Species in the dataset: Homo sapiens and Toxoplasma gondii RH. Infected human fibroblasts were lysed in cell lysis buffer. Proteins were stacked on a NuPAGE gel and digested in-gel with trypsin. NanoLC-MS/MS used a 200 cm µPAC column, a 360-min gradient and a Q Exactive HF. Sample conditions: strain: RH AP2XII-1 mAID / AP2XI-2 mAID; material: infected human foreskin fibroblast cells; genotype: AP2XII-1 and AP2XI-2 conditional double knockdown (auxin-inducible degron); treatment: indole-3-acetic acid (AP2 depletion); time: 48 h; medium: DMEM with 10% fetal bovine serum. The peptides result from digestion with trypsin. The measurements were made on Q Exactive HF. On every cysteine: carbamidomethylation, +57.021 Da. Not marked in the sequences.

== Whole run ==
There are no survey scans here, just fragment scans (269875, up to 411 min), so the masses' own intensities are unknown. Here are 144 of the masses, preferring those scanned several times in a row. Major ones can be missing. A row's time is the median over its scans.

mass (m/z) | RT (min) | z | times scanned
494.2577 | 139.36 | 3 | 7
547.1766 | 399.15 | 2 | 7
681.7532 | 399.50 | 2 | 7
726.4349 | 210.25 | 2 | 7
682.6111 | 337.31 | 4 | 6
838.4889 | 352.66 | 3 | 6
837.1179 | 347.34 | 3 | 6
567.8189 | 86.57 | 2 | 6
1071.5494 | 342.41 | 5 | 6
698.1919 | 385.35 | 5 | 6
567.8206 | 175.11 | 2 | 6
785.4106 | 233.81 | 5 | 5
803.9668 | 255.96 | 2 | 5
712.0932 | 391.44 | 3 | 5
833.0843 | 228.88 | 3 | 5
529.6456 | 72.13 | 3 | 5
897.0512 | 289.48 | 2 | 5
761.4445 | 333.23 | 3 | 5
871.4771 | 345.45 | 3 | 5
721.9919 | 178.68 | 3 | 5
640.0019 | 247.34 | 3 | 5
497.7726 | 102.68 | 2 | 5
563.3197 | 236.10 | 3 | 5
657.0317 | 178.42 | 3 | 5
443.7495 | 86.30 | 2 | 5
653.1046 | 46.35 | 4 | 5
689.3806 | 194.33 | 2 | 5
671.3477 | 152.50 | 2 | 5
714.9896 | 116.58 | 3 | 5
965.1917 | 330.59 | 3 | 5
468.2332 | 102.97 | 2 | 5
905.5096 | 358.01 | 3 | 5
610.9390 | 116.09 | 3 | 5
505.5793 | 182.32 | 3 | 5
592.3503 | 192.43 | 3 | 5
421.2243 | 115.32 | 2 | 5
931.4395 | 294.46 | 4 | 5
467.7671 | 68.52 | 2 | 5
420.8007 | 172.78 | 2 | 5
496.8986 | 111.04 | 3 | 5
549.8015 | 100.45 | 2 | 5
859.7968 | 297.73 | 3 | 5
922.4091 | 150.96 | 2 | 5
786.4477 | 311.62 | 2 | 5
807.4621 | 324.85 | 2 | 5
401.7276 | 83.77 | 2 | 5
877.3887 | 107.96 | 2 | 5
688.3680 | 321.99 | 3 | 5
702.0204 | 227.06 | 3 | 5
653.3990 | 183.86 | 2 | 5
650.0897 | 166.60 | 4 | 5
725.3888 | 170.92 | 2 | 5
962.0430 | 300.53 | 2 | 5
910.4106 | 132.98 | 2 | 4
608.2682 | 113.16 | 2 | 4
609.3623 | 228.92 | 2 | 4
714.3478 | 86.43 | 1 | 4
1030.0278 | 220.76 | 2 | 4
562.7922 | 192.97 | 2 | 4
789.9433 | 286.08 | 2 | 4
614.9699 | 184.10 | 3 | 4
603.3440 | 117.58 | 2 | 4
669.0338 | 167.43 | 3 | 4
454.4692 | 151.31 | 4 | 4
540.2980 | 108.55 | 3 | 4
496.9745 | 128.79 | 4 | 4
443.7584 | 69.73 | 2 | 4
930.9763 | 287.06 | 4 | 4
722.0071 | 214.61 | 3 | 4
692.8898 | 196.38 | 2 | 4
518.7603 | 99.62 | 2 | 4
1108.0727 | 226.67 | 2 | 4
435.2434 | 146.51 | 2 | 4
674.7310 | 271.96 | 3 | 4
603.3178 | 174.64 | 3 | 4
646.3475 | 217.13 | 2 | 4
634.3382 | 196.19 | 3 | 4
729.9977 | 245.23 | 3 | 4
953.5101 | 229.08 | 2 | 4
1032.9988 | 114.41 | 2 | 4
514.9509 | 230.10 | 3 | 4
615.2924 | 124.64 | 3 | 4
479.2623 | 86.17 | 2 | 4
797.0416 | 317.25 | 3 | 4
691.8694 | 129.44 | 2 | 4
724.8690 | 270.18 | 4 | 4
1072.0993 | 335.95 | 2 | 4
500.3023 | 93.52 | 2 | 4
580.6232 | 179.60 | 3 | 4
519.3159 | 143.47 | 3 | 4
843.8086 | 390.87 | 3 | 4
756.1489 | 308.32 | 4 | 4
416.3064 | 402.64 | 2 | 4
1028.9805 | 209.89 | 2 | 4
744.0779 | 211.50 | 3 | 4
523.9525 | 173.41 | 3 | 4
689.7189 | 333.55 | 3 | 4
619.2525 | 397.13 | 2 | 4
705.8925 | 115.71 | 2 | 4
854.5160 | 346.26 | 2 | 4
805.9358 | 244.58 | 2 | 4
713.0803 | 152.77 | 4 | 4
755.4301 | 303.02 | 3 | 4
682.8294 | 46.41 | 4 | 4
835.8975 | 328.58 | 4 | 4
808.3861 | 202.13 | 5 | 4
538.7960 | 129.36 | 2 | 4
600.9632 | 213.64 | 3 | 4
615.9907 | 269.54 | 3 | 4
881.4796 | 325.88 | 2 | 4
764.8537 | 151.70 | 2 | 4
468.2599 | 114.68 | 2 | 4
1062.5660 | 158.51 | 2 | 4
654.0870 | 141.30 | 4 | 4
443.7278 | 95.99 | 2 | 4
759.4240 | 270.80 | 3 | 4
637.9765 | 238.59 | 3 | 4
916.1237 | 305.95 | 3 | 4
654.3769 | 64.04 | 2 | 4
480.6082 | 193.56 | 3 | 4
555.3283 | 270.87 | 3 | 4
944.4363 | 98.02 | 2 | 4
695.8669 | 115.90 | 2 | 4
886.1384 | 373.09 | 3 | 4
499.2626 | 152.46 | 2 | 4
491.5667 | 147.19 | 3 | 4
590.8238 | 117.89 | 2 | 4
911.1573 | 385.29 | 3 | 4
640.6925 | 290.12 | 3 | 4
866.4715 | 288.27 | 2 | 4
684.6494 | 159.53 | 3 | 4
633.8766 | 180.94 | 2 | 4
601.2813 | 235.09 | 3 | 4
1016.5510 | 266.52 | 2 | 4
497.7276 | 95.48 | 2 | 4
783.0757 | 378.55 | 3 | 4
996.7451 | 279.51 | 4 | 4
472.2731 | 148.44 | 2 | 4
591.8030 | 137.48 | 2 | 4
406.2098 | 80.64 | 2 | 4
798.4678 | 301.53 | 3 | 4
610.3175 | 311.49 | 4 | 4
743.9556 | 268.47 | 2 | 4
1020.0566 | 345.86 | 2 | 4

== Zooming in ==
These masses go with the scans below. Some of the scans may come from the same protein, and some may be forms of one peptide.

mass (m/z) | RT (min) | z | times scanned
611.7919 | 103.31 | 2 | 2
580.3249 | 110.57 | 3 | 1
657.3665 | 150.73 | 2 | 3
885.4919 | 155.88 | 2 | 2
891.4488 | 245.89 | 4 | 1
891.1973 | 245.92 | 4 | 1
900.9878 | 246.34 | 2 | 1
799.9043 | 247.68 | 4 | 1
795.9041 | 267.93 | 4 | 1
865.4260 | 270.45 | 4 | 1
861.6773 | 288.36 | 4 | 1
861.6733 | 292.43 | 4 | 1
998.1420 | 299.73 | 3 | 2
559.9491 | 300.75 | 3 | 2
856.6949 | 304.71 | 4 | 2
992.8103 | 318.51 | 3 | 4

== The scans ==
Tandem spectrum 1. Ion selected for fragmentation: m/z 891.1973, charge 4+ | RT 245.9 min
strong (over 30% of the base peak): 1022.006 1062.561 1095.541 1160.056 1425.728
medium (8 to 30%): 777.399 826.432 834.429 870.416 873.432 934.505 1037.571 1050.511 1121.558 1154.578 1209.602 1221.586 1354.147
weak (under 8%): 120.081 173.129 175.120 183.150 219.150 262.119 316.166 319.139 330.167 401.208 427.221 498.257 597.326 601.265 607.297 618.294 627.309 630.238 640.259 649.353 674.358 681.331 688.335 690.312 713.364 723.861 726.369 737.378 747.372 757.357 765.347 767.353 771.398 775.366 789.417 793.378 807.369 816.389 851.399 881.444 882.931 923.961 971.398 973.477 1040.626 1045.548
Annotation: y1 at 175.12; y6 at 674.36; y8 at 934.51; y10 at 1062.56; y13 at 1425.73; y13 2+ at 713.36; y14 2+ at 777.40; y15 2+ at 834.43; y17 2+ at 973.48; y18 2+ at 1022.01; y19 2+ at 1095.54; y20 2+ at 1160.06; y21 2+ at 1209.60; y10-NH3 at 1045.55; y16-H2O 2+ at 882.93; b3-H2O at 316.17; b7-H2O at 726.37; a2 at 219.15; int SLE at 330.17; int PITD at 427.22; int PITDA at 498.26; int PITDAV at 597.33; Imm-F at 120.08
Proposed sequence: FVSLEAPITDAVEFPYDNKPEHGAFLNSQGLR (90%)
From: PST-A-like protein (BN1205_067380, B9Q807, Toxoplasma gondii)

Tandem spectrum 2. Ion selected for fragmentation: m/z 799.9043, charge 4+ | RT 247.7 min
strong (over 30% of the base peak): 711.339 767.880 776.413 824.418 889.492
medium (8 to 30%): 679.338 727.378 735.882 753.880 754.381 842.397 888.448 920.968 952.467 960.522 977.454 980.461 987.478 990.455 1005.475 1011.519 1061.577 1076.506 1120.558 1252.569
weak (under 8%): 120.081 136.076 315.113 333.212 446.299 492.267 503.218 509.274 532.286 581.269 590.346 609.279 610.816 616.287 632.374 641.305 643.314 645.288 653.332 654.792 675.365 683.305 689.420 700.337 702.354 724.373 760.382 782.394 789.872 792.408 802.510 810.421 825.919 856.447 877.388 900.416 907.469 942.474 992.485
Annotation: y3 at 333.21; y4 at 446.30; y6 at 675.37; y7 at 776.41; y8 at 889.49; y9 at 960.52; y10 at 1061.58; b9 at 1011.52; b13 2+ at 711.34; b14 2+ at 767.88; b15 2+ at 824.42; b16 2+ at 888.45; y13-H2O 2+ at 702.35
Proposed sequence: ILGCHM(ox)IGIHASDLIQECATAITNDISVK (90%)
From: Pyruvate dehydrogenase complex subunit PDH-E3I (TGVEG_305980, A0A125YHJ5, Toxoplasma gondii)

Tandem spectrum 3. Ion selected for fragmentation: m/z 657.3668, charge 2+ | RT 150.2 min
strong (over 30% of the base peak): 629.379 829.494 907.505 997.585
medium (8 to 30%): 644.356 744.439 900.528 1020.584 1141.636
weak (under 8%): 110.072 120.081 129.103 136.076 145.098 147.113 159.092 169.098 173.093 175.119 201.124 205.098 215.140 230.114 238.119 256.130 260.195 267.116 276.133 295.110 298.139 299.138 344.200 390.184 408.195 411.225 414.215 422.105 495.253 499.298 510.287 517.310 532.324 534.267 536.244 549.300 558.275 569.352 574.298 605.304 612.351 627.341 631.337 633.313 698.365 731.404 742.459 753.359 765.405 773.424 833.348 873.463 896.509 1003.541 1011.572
Annotation: y1 at 175.12; y4 at 532.32; y5 at 629.38; y6 at 742.46; y7 at 829.49; y8 at 900.53; y9 at 997.59; y9 2+ at 499.30; y11 at 1141.64; b2 at 173.09; b3 at 230.11; y5-NH3 at 612.35; b4-H2O at 299.14; a2 at 145.10; int PA at 169.10; int SL at 201.12; int SPA-H2O at 238.12; int SPA at 256.13; Imm-F at 120.08
Proposed sequence: TAGSPASLPPFLR (99%)
From: Pyruvate dehydrogenase complex subunit PDH-E3I (TGVEG_305980, A0A125YHJ5, Toxoplasma gondii)

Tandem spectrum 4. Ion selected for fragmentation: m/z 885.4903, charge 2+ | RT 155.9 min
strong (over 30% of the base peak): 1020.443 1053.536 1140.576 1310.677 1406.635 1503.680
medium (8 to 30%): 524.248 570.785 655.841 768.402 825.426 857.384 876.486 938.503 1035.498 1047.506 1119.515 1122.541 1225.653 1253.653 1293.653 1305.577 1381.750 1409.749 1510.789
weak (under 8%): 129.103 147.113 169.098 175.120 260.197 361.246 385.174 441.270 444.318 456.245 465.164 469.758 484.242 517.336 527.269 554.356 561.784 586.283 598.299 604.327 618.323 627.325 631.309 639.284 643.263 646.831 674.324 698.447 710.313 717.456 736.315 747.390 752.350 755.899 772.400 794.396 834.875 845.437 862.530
Annotation: y1 at 147.11; y2 at 260.20; y3 at 361.25; y5 at 517.34; y7 at 717.46; b5 at 598.30; b7 at 768.40; b8 at 825.43; b9 at 938.50; b9 2+ at 469.76; b10 at 1053.54; b10 2+ at 527.27; b11 at 1140.58; b11 2+ at 570.79; b12 at 1253.65; b12 2+ at 627.33; b13 at 1310.68; b13 2+ at 655.84; b14 at 1409.75; b15 at 1510.79; b15 2+ at 755.90; y1-H2O at 129.10; b11-H2O 2+ at 561.78; b12-H2O 2+ at 618.32; b13-NH3 at 1293.65; b13-H2O 2+ at 646.83; b15-NH3 2+ at 747.39; a12 at 1225.65; a14 at 1381.75; p-H2O 2+ at 876.49
Proposed sequence: RPNTEGLGLDSLGVTLK (99%)
From: Pyruvate dehydrogenase complex subunit PDH-E3I (TGVEG_305980, A0A125YHJ5, Toxoplasma gondii)
Further peaks fit a co-eluting peptide: APVPTGEVYFADSFDR, charge 2, m/z 885.92; its peaks: b2 at 169.10; y1 at 175.12; y4 at 524.25; y6 at 710.31; y7 at 857.38; y8 at 1020.44; y9 at 1119.52; y11 at 1305.58; y12 at 1406.64; y13 at 1503.68

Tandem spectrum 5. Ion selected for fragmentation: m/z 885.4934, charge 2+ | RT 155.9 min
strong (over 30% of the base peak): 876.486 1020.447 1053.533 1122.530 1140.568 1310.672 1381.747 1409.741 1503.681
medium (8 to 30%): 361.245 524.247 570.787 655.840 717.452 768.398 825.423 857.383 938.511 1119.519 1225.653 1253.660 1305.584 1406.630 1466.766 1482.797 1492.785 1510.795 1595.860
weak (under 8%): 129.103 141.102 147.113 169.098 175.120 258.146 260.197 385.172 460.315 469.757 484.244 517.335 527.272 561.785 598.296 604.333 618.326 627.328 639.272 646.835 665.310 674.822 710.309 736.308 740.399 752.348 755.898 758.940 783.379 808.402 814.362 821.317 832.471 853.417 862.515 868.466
Same precursor as scan 4 and at about the same time. Recurring here: that scan's b14, b15, b15 2+, y1, y2, y3, y5 and y7.
Annotation: y1 at 147.11; y2 at 260.20; y3 at 361.25; y4 at 460.32; y5 at 517.34; y7 at 717.45; b5 at 598.30; b7 at 768.40; b8 at 825.42; b9 at 938.51; b9 2+ at 469.76; b10 at 1053.53; b10 2+ at 527.27; b11 at 1140.57; b11 2+ at 570.79; b12 at 1253.66; b12 2+ at 627.33; b13 at 1310.67; b13 2+ at 655.84; b14 at 1409.74; b15 at 1510.80; b15 2+ at 755.90; y1-H2O at 129.10; y16-H2O at 1595.86; b8-NH3 at 808.40; b11-H2O 2+ at 561.79; b12-H2O 2+ at 618.33; b13-H2O 2+ at 646.84; b15-H2O at 1492.79; a12 at 1225.65; a14 at 1381.75; a15 at 1482.80; p-H2O 2+ at 876.49; int SLG at 258.15
Proposed sequence: RPNTEGLGLDSLGVTLK (99%)
From: Pyruvate dehydrogenase complex subunit PDH-E3I (TGVEG_305980, A0A125YHJ5, Toxoplasma gondii)
Further peaks fit a co-eluting peptide: APVPTGEVYFADSFDR, charge 2, m/z 885.92; its peaks: b2 at 169.10; y1 at 175.12; y4 at 524.25; y5 at 639.27; y6 at 710.31; y7 at 857.38; y8 at 1020.45; y9 at 1119.52; y11 at 1305.58; y12 at 1406.63; y13 at 1503.68

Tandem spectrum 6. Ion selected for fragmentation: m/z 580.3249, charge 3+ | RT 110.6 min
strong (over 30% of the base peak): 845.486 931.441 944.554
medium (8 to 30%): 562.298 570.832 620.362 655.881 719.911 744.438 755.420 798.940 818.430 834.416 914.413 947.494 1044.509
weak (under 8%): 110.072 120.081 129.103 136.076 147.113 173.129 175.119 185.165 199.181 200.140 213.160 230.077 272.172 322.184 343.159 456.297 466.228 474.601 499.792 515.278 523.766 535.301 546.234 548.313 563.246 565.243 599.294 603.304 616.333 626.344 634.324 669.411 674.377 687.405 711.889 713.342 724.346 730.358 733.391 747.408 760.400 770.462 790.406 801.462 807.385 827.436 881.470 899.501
Annotation: y1 at 175.12; y2 at 272.17; y6 at 669.41; y7 at 770.46; y8 at 899.50; y9 2+ at 499.79; y10 2+ at 535.30; y11 2+ at 570.83; y12 2+ at 620.36; y13 2+ at 655.88; y14 2+ at 719.91; y15 2+ at 755.42; y16 2+ at 798.94
Proposed sequence: AASAQAVAAVETIAGRPR (99%)
From: Pyruvate dehydrogenase complex subunit PDH-E3I (TGVEG_305980, A0A125YHJ5, Toxoplasma gondii)

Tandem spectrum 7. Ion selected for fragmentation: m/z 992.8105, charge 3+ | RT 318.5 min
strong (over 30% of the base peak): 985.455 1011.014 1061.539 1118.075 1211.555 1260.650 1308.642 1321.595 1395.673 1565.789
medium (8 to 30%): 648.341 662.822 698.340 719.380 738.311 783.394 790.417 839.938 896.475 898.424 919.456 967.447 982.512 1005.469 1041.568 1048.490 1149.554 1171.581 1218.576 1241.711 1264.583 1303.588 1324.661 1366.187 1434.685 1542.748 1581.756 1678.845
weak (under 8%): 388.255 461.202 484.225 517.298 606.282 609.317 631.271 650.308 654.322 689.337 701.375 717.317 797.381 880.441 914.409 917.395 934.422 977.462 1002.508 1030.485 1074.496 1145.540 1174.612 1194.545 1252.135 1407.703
Annotation: y4 at 388.26; y5 at 517.30; y6 at 648.34; y7 at 719.38; y8 at 790.42; y9 at 919.46; y10 at 1048.49; y11 at 1149.55; y12 at 1264.58; y13 at 1321.60; y14 at 1434.69; y15 at 1581.76; b6 at 650.31; b7 at 797.38; b8 at 898.42; b9 at 985.46; b11 at 1211.56; b11 2+ at 606.28; b12 at 1324.66; b12 2+ at 662.82; b13 at 1395.67; b13 2+ at 698.34; b14 at 1542.75; y7-H2O at 701.38; y10-H2O at 1030.49; y13-H2O at 1303.59; b9-H2O at 967.45; b9-H2O 2+ at 484.23; b13-H2O 2+ at 689.34
Proposed sequence: HIPAACFTSPEIAFIGDTEEAAMELGAK (99%)
From: Pyruvate dehydrogenase complex subunit PDH-E3I (TGVEG_305980, A0A125YHJ5, Toxoplasma gondii)

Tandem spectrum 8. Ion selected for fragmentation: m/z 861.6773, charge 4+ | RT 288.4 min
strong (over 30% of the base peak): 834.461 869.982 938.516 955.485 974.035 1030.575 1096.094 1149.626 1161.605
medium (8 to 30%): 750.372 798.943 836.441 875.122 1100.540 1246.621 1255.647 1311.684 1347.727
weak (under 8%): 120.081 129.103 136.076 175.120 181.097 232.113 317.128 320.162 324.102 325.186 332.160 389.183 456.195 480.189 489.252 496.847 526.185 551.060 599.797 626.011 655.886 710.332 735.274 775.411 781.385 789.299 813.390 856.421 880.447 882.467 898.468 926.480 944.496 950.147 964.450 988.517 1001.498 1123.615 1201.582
Compared with scan 6, this peptide measures about 1704.73 Da heavier. Recurring here: that scan's y1, y13 2+ and y16 2+.
Annotation: y1 at 175.12; y13 2+ at 655.89; y16 2+ at 798.94; y17 2+ at 834.46; y18 2+ at 869.98; y19 2+ at 938.52; y19 3+ at 626.01; y20 2+ at 974.04; y21 2+ at 1030.58; y22 2+ at 1096.09; y23 2+ at 1161.61; y25 3+ at 836.44; y26 2+ at 1311.68; y27 3+ at 898.47; b3 at 320.16; b4 at 480.19; y11-NH3 at 1123.62; a2 at 129.10; int CVG at 317.13; int YC at 324.10; Imm-Y at 136.08
Proposed sequence: GVYCVGDAN(deam)GQMMLAHAASAQAVAAVETIAGRPR (50%) / GVYCVGDANGQMMLAHAASAQAVAAVETIAGRPR isolated at M+1 (35%)
Either deamidation, or the instrument picked a heavier isotope.
From: Pyruvate dehydrogenase complex subunit PDH-E3I (TGVEG_305980, A0A125YHJ5, Toxoplasma gondii)

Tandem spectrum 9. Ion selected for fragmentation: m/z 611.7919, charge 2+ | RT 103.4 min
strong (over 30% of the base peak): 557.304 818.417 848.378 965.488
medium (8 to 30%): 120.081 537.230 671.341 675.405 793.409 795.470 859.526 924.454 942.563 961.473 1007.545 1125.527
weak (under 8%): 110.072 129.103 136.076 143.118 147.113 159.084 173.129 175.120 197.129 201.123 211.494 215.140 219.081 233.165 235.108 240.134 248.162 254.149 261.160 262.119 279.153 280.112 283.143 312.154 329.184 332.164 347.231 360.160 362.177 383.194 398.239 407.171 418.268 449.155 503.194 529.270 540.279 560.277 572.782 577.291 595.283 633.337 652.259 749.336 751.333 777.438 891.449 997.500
Annotation: y1 at 175.12; y4 at 537.23; y5 at 652.26; y6 at 751.33; y7 at 848.38; y8 at 961.47; b3 at 262.12; int PVDA at 383.19; Imm-F at 120.08
Proposed sequence: GGFIPVDACMR (99%)
From: Pyruvate dehydrogenase complex subunit PDH-E3I (TGVEG_305980, A0A125YHJ5, Toxoplasma gondii)
Further peaks fit a co-eluting peptide: TLM(ox)ALGSLAVTK, charge 2, m/z 610.85; its peaks: y1 at 147.11; b2 at 215.14; y2 at 248.16; y3 at 347.23; b3 at 362.18; y4 at 418.27; y7 at 675.41; y9 at 859.53

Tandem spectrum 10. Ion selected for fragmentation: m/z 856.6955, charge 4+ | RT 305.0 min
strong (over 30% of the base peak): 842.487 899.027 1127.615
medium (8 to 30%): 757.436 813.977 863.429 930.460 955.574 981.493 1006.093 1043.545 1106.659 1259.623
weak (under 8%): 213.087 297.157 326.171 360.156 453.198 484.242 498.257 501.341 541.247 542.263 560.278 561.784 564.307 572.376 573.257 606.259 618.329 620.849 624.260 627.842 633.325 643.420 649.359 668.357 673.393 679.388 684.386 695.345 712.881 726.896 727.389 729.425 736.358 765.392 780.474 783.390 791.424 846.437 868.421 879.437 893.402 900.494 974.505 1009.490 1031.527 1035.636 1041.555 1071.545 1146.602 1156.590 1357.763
Annotation: y5 at 501.34; y6 at 572.38; y7 at 643.42; y8 at 780.47; y11 at 1035.64; y12 at 1106.66; y15 at 1357.76; y15 2+ at 679.39; y17 2+ at 757.44; y18 2+ at 813.98; y19 2+ at 842.49; y20 2+ at 899.03; y21 2+ at 955.57; y22 2+ at 1006.09; y32 4+ at 791.42; b6 at 624.26; b6-H2O at 606.26; int PFD at 360.16
Proposed sequence: SSSTNFSDEPFDVTIIGLGVGGHAAALHAAALGLK (90%)
From: Pyruvate dehydrogenase complex subunit PDH-E3I (TGVEG_305980, A0A125YHJ5, Toxoplasma gondii)

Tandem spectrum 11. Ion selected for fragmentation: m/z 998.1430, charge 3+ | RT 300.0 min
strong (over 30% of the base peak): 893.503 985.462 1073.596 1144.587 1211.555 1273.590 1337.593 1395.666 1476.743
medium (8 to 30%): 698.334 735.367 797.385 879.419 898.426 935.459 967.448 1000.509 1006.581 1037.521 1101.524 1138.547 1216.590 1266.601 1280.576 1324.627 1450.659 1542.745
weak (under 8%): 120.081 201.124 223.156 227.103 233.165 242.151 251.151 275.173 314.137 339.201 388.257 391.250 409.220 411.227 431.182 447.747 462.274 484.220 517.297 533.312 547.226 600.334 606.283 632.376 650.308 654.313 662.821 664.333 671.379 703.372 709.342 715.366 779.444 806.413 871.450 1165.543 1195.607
Relative to scan 7, the neutral mass is about 16.00 Da heavier. Shared peaks include that scan's b11, b11 2+, b12 2+, b13, b13 2+, b14, y4 and y5. Moved by the same mass: that scan's y6 to 664.33, y7 to 735.37, y8 to 806.41, y9 to 935.46, y11 to 1165.54.
Annotation: y3 at 275.17; y4 at 388.26; y5 at 517.30; y6 at 664.33; y7 at 735.37; y8 at 806.41; y9 at 935.46; y11 at 1165.54; y12 at 1280.58; y13 at 1337.59; y14 at 1450.66; b2 at 251.15; b6 at 650.31; b7 at 797.39; b8 at 898.43; b9 at 985.46; b11 at 1211.56; b11 2+ at 606.28; b12 at 1324.63; b12 2+ at 662.82; b13 at 1395.67; b13 2+ at 698.33; b14 at 1542.75; y2-NH3 at 201.12; y6-CH4SO at 600.33; y9-CH4SO at 871.45; y13-CH4SO at 1273.59; b9-H2O at 967.45; b9-H2O 2+ at 484.22; a2 at 223.16; int PE at 227.10; int LGA at 242.15; int SPE at 314.14; int PEIA at 411.23; int PEIAFI at 671.38; Imm-F at 120.08
Proposed sequence: HIPAACFTSPEIAFIGDTEEAAM(ox)ELGAK (99%)
From: Pyruvate dehydrogenase complex subunit PDH-E3I (TGVEG_305980, A0A125YHJ5, Toxoplasma gondii)

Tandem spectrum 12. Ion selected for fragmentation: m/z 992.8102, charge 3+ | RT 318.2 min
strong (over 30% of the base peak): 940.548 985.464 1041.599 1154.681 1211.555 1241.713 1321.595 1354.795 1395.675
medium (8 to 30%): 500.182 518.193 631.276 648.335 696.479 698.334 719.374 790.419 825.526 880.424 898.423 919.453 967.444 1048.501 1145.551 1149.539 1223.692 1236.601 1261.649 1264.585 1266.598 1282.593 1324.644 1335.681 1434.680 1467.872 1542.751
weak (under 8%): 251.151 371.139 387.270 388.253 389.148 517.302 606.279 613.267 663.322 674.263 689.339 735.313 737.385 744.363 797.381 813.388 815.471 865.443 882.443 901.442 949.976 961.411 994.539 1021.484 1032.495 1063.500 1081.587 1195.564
The same precursor as scan 7 and at about the same time. The peaks in common include scan 7's y7, y8, y9, y10, y11, y12, y13 and y14.
Annotation: y4 at 388.25; y5 at 517.30; y6 at 648.34; y7 at 719.37; y8 at 790.42; y9 at 919.45; y10 at 1048.50; y11 at 1149.54; y12 at 1264.59; y13 at 1321.60; y14 at 1434.68; b2 at 251.15; b7 at 797.38; b8 at 898.42; b9 at 985.46; b11 at 1211.56; b11 2+ at 606.28; b12 at 1324.64; b13 at 1395.68; b13 2+ at 698.33; b14 at 1542.75; y9-H2O at 901.44; b8-H2O at 880.42; b9-H2O at 967.44; b13-H2O 2+ at 689.34
Proposed sequence: HIPAACFTSPEIAFIGDTEEAAMELGAK (99%)
From: Pyruvate dehydrogenase complex subunit PDH-E3I (TGVEG_305980, A0A125YHJ5, Toxoplasma gondii)

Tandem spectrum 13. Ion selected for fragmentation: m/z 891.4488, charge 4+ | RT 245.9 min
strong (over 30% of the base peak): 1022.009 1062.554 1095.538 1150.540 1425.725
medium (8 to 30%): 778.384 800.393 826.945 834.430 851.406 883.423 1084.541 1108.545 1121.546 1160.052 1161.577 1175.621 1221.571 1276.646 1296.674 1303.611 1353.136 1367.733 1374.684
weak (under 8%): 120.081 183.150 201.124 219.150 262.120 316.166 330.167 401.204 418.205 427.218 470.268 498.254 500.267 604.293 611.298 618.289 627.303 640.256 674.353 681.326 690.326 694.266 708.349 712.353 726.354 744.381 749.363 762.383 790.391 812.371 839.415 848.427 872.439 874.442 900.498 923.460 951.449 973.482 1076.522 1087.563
Annotation: y6 at 674.35; y10 at 1062.55; y13 at 1425.73; y15 2+ at 834.43; y17 2+ at 973.48; y18 2+ at 1022.01; y19 2+ at 1095.54; y20 2+ at 1160.05; y24 2+ at 1353.14; b7 at 744.38; y16-NH3 2+ at 883.42; b3-H2O at 316.17; b20-H2O 2+ at 1108.55; a2 at 219.15; int SL at 201.12; int SLE at 330.17; int SLEA at 401.20; int PITD at 427.22; int PITDA at 498.25; Imm-F at 120.08
Proposed sequence: FVSLEAPITDAVEFPYDNKPEHGAFLNSQGLR isolated at M+1 (90%)
From: PST-A-like protein (BN1205_067380, B9Q807, Toxoplasma gondii)

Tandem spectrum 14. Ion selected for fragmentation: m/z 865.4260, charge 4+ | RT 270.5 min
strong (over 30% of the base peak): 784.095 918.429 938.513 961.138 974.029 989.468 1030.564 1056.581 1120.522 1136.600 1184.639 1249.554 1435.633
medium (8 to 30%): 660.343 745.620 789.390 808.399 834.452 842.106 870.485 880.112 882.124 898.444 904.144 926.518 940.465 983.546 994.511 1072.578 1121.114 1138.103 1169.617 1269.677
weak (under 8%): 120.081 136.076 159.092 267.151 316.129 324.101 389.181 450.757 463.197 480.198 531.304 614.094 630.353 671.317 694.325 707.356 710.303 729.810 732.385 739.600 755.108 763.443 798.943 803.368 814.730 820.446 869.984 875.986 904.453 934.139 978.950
Annotation: y16 2+ at 798.94; y17 2+ at 834.45; y18 2+ at 869.98; y19 2+ at 938.51; y20 2+ at 974.03; y21 2+ at 1030.56; y23 2+ at 1169.62; b4 at 480.20; Imm-Y at 136.08
Proposed sequence: GVYCVGDANGQMM(ox)LAHAASAQAVAAVETIAGRPR (30%) / GVYCVGDANGQM(ox)MLAHAASAQAVAAVETIAGRPR (25%) / something else (45%)
The peaks do not settle the modification site.
From: Pyruvate dehydrogenase complex subunit PDH-E3I (TGVEG_305980, A0A125YHJ5, Toxoplasma gondii), if the peptide is right

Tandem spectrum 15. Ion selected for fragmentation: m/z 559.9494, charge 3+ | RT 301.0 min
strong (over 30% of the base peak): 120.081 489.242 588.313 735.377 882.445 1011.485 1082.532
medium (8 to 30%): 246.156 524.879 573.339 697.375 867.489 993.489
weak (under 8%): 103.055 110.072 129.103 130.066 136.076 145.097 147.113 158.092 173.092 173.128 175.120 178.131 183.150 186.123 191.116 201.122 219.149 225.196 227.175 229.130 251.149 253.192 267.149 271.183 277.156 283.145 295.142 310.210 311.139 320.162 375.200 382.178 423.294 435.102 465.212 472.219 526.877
Annotation: y1 at 175.12; y2 at 246.16; y3 at 375.20; y4 at 489.24; y5 at 588.31; y6 at 735.38; y7 at 882.45; y8 at 1011.49; y9 at 1082.53; b2 at 173.09; b3 at 320.16; y1-NH3 at 158.09; y2-NH3 at 229.13; y4-NH3 at 472.22; y8-H2O at 993.49; b4-H2O at 465.21; a2 at 145.10; int YL at 277.16; int FY-CO at 283.15; int FY at 311.14; int AFY at 382.18; Imm-F at 120.08; Imm-Y at 136.08
Proposed sequence: TAFYLAEFFVNEAR (99%)
From: Gamma-glutamyl hydrolase (GGH, Q92820, Homo sapiens)

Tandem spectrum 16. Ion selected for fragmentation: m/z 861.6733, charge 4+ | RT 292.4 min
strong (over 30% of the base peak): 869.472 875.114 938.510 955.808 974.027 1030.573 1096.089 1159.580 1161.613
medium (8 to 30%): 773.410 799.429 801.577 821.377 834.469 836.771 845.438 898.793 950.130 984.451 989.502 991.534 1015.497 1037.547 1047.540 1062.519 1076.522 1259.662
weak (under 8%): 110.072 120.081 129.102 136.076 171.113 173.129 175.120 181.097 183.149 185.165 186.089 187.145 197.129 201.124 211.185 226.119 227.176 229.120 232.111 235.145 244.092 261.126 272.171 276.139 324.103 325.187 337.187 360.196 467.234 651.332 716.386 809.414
Annotation: y1 at 175.12; y2 at 272.17; y17 2+ at 834.47; y19 2+ at 938.51; y20 2+ at 974.03; y21 2+ at 1030.57; y22 2+ at 1096.09; y23 2+ at 1161.61; y29 3+ at 955.81; a2 at 129.10; int AV at 171.11; int GQ at 186.09; int VE-CO at 201.12; int VE at 229.12; int GDA at 244.09; int YC at 324.10; Imm-H at 110.07; Imm-Y at 136.08
Proposed sequence: GVYCVGDAN(deam)GQMMLAHAASAQAVAAVETIAGRPR (80%) / GVYCVGDANGQMMLAHAASAQAVAAVETIAGRPR isolated at M+1 (5%) / something else (15%)
Either deamidation, or the instrument picked a heavier isotope.
From: Pyruvate dehydrogenase complex subunit PDH-E3I (TGVEG_305980, A0A125YHJ5, Toxoplasma gondii)

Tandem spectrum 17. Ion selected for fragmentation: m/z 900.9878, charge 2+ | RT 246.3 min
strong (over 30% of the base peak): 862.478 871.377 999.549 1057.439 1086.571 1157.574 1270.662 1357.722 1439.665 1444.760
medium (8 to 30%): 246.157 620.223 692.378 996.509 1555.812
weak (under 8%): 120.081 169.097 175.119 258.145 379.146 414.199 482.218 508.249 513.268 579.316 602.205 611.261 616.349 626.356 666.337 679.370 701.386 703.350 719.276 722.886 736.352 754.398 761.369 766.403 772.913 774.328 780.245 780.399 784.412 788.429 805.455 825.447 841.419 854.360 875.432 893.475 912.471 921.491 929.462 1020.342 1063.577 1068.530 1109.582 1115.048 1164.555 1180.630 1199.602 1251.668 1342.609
Annotation: y1 at 175.12; y2 at 246.16; y4 at 508.25; y6 at 692.38; y7 at 805.46; y8 at 862.48; y9 at 999.55; y10 at 1086.57; y11 2+ at 579.32; y13 at 1357.72; y13 2+ at 679.37; y14 at 1444.76; y14 2+ at 722.89; b3 at 258.15; b11 at 996.51; b12 at 1109.58; b13 at 1180.63; b16 at 1555.81; y7-NH3 at 788.43; b6-H2O at 513.27; b7-H2O at 626.36; b9-H2O at 784.41; b10-H2O at 921.49; Imm-F at 120.08
Proposed sequence: SGLVSSLASHGIALFDAR (99%)
From: Pyruvate dehydrogenase complex subunit PDH-E3I (TGVEG_305980, A0A125YHJ5, Toxoplasma gondii)

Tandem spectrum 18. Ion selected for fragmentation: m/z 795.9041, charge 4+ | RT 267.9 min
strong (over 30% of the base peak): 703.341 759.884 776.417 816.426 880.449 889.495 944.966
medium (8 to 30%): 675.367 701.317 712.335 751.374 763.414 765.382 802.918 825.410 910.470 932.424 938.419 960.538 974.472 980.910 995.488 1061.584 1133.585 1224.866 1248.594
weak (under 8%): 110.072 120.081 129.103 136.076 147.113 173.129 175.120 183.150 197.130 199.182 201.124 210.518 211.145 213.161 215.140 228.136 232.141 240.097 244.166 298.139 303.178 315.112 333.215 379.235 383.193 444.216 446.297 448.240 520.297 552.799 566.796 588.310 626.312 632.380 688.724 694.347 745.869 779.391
Against scan 2, the neutral mass is about 16.00 Da lighter. Shared peaks include that scan's y3, y4, y6, y7, y8, y9 and y10. Shifted by that mass, divided by the ion's charge: that scan's b13 2+ to 703.34, b14 2+ to 759.88, b15 2+ to 816.43, b16 2+ to 880.45.
Annotation: y1 at 147.11; y3 at 333.22; y4 at 446.30; y6 at 675.37; y7 at 776.42; y8 at 889.50; y9 at 960.54; y10 at 1061.58; b6 at 712.34; b7 at 825.41; b10 2+ at 566.80; b13 2+ at 703.34; b14 2+ at 759.88; b15 2+ at 816.43; b16 2+ at 880.45; b17 2+ at 944.97; y1-H2O at 129.10; y4-NH3 2+ at 215.14; b13-H2O 2+ at 694.35; a2 at 199.18; int IS-CO at 173.13; int IS at 201.12; Imm-H at 110.07
Proposed sequence: ILGCHMIGIHASDLIQECATAITNDISVK (99%)
From: Pyruvate dehydrogenase complex subunit PDH-E3I (TGVEG_305980, A0A125YHJ5, Toxoplasma gondii)

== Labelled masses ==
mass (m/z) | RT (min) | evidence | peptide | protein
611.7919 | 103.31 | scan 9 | GGFIPVDACMR | Pyruvate dehydrogenase complex subunit PDH-E3I (A0A125YHJ5)
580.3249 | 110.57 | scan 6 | AASAQAVAAVETIAGRPR | Pyruvate dehydrogenase complex subunit PDH-E3I (A0A125YHJ5)
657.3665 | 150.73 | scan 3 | TAGSPASLPPFLR | Pyruvate dehydrogenase complex subunit PDH-E3I (A0A125YHJ5)
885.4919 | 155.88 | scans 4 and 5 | RPNTEGLGLDSLGVTLK | Pyruvate dehydrogenase complex subunit PDH-E3I (A0A125YHJ5)
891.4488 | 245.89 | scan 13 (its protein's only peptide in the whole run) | FVSLEAPITDAVEFPYDNKPEHGAFLNSQGLR isolated at M+1 | PST-A-like protein (B9Q807) (rests on one peptide)
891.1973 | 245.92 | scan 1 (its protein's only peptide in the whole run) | FVSLEAPITDAVEFPYDNKPEHGAFLNSQGLR | PST-A-like protein (B9Q807) (rests on one peptide)
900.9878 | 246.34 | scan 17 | SGLVSSLASHGIALFDAR | Pyruvate dehydrogenase complex subunit PDH-E3I (A0A125YHJ5)
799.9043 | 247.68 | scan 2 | ILGCHM(ox)IGIHASDLIQECATAITNDISVK | Pyruvate dehydrogenase complex subunit PDH-E3I (A0A125YHJ5)
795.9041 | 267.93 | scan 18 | ILGCHMIGIHASDLIQECATAITNDISVK | Pyruvate dehydrogenase complex subunit PDH-E3I (A0A125YHJ5)
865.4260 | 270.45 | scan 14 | GVYCVGDANGQMM(ox)LAHAASAQAVAAVETIAGRPR (only a guess) | Pyruvate dehydrogenase complex subunit PDH-E3I (A0A125YHJ5), if the peptide is right
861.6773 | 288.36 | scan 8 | GVYCVGDAN(deam)GQMMLAHAASAQAVAAVETIAGRPR (uncertain) | Pyruvate dehydrogenase complex subunit PDH-E3I (A0A125YHJ5)
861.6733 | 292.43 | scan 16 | GVYCVGDAN(deam)GQMMLAHAASAQAVAAVETIAGRPR (uncertain) | Pyruvate dehydrogenase complex subunit PDH-E3I (A0A125YHJ5)
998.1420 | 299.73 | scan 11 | HIPAACFTSPEIAFIGDTEEAAM(ox)ELGAK | Pyruvate dehydrogenase complex subunit PDH-E3I (A0A125YHJ5)
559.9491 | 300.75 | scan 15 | TAFYLAEFFVNEAR | GGH
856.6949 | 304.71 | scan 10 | SSSTNFSDEPFDVTIIGLGVGGHAAALHAAALGLK | Pyruvate dehydrogenase complex subunit PDH-E3I (A0A125YHJ5)
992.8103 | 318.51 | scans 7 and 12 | HIPAACFTSPEIAFIGDTEEAAMELGAK | Pyruvate dehydrogenase complex subunit PDH-E3I (A0A125YHJ5)

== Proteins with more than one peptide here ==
- Scans 2, 3, 4, 5, 6, 7, 8, 9, 10, 11, 12, 16, 17 and 18: 9 peptides of Pyruvate dehydrogenase complex subunit PDH-E3I (TGVEG_305980, A0A125YHJ5, Toxoplasma gondii). These scans cover residues 132-166, 237-254, 269-281, 431-447, 449-459, 476-509, 515-542 and 581-609 of its 638 residues. Scan 14 may belong here too.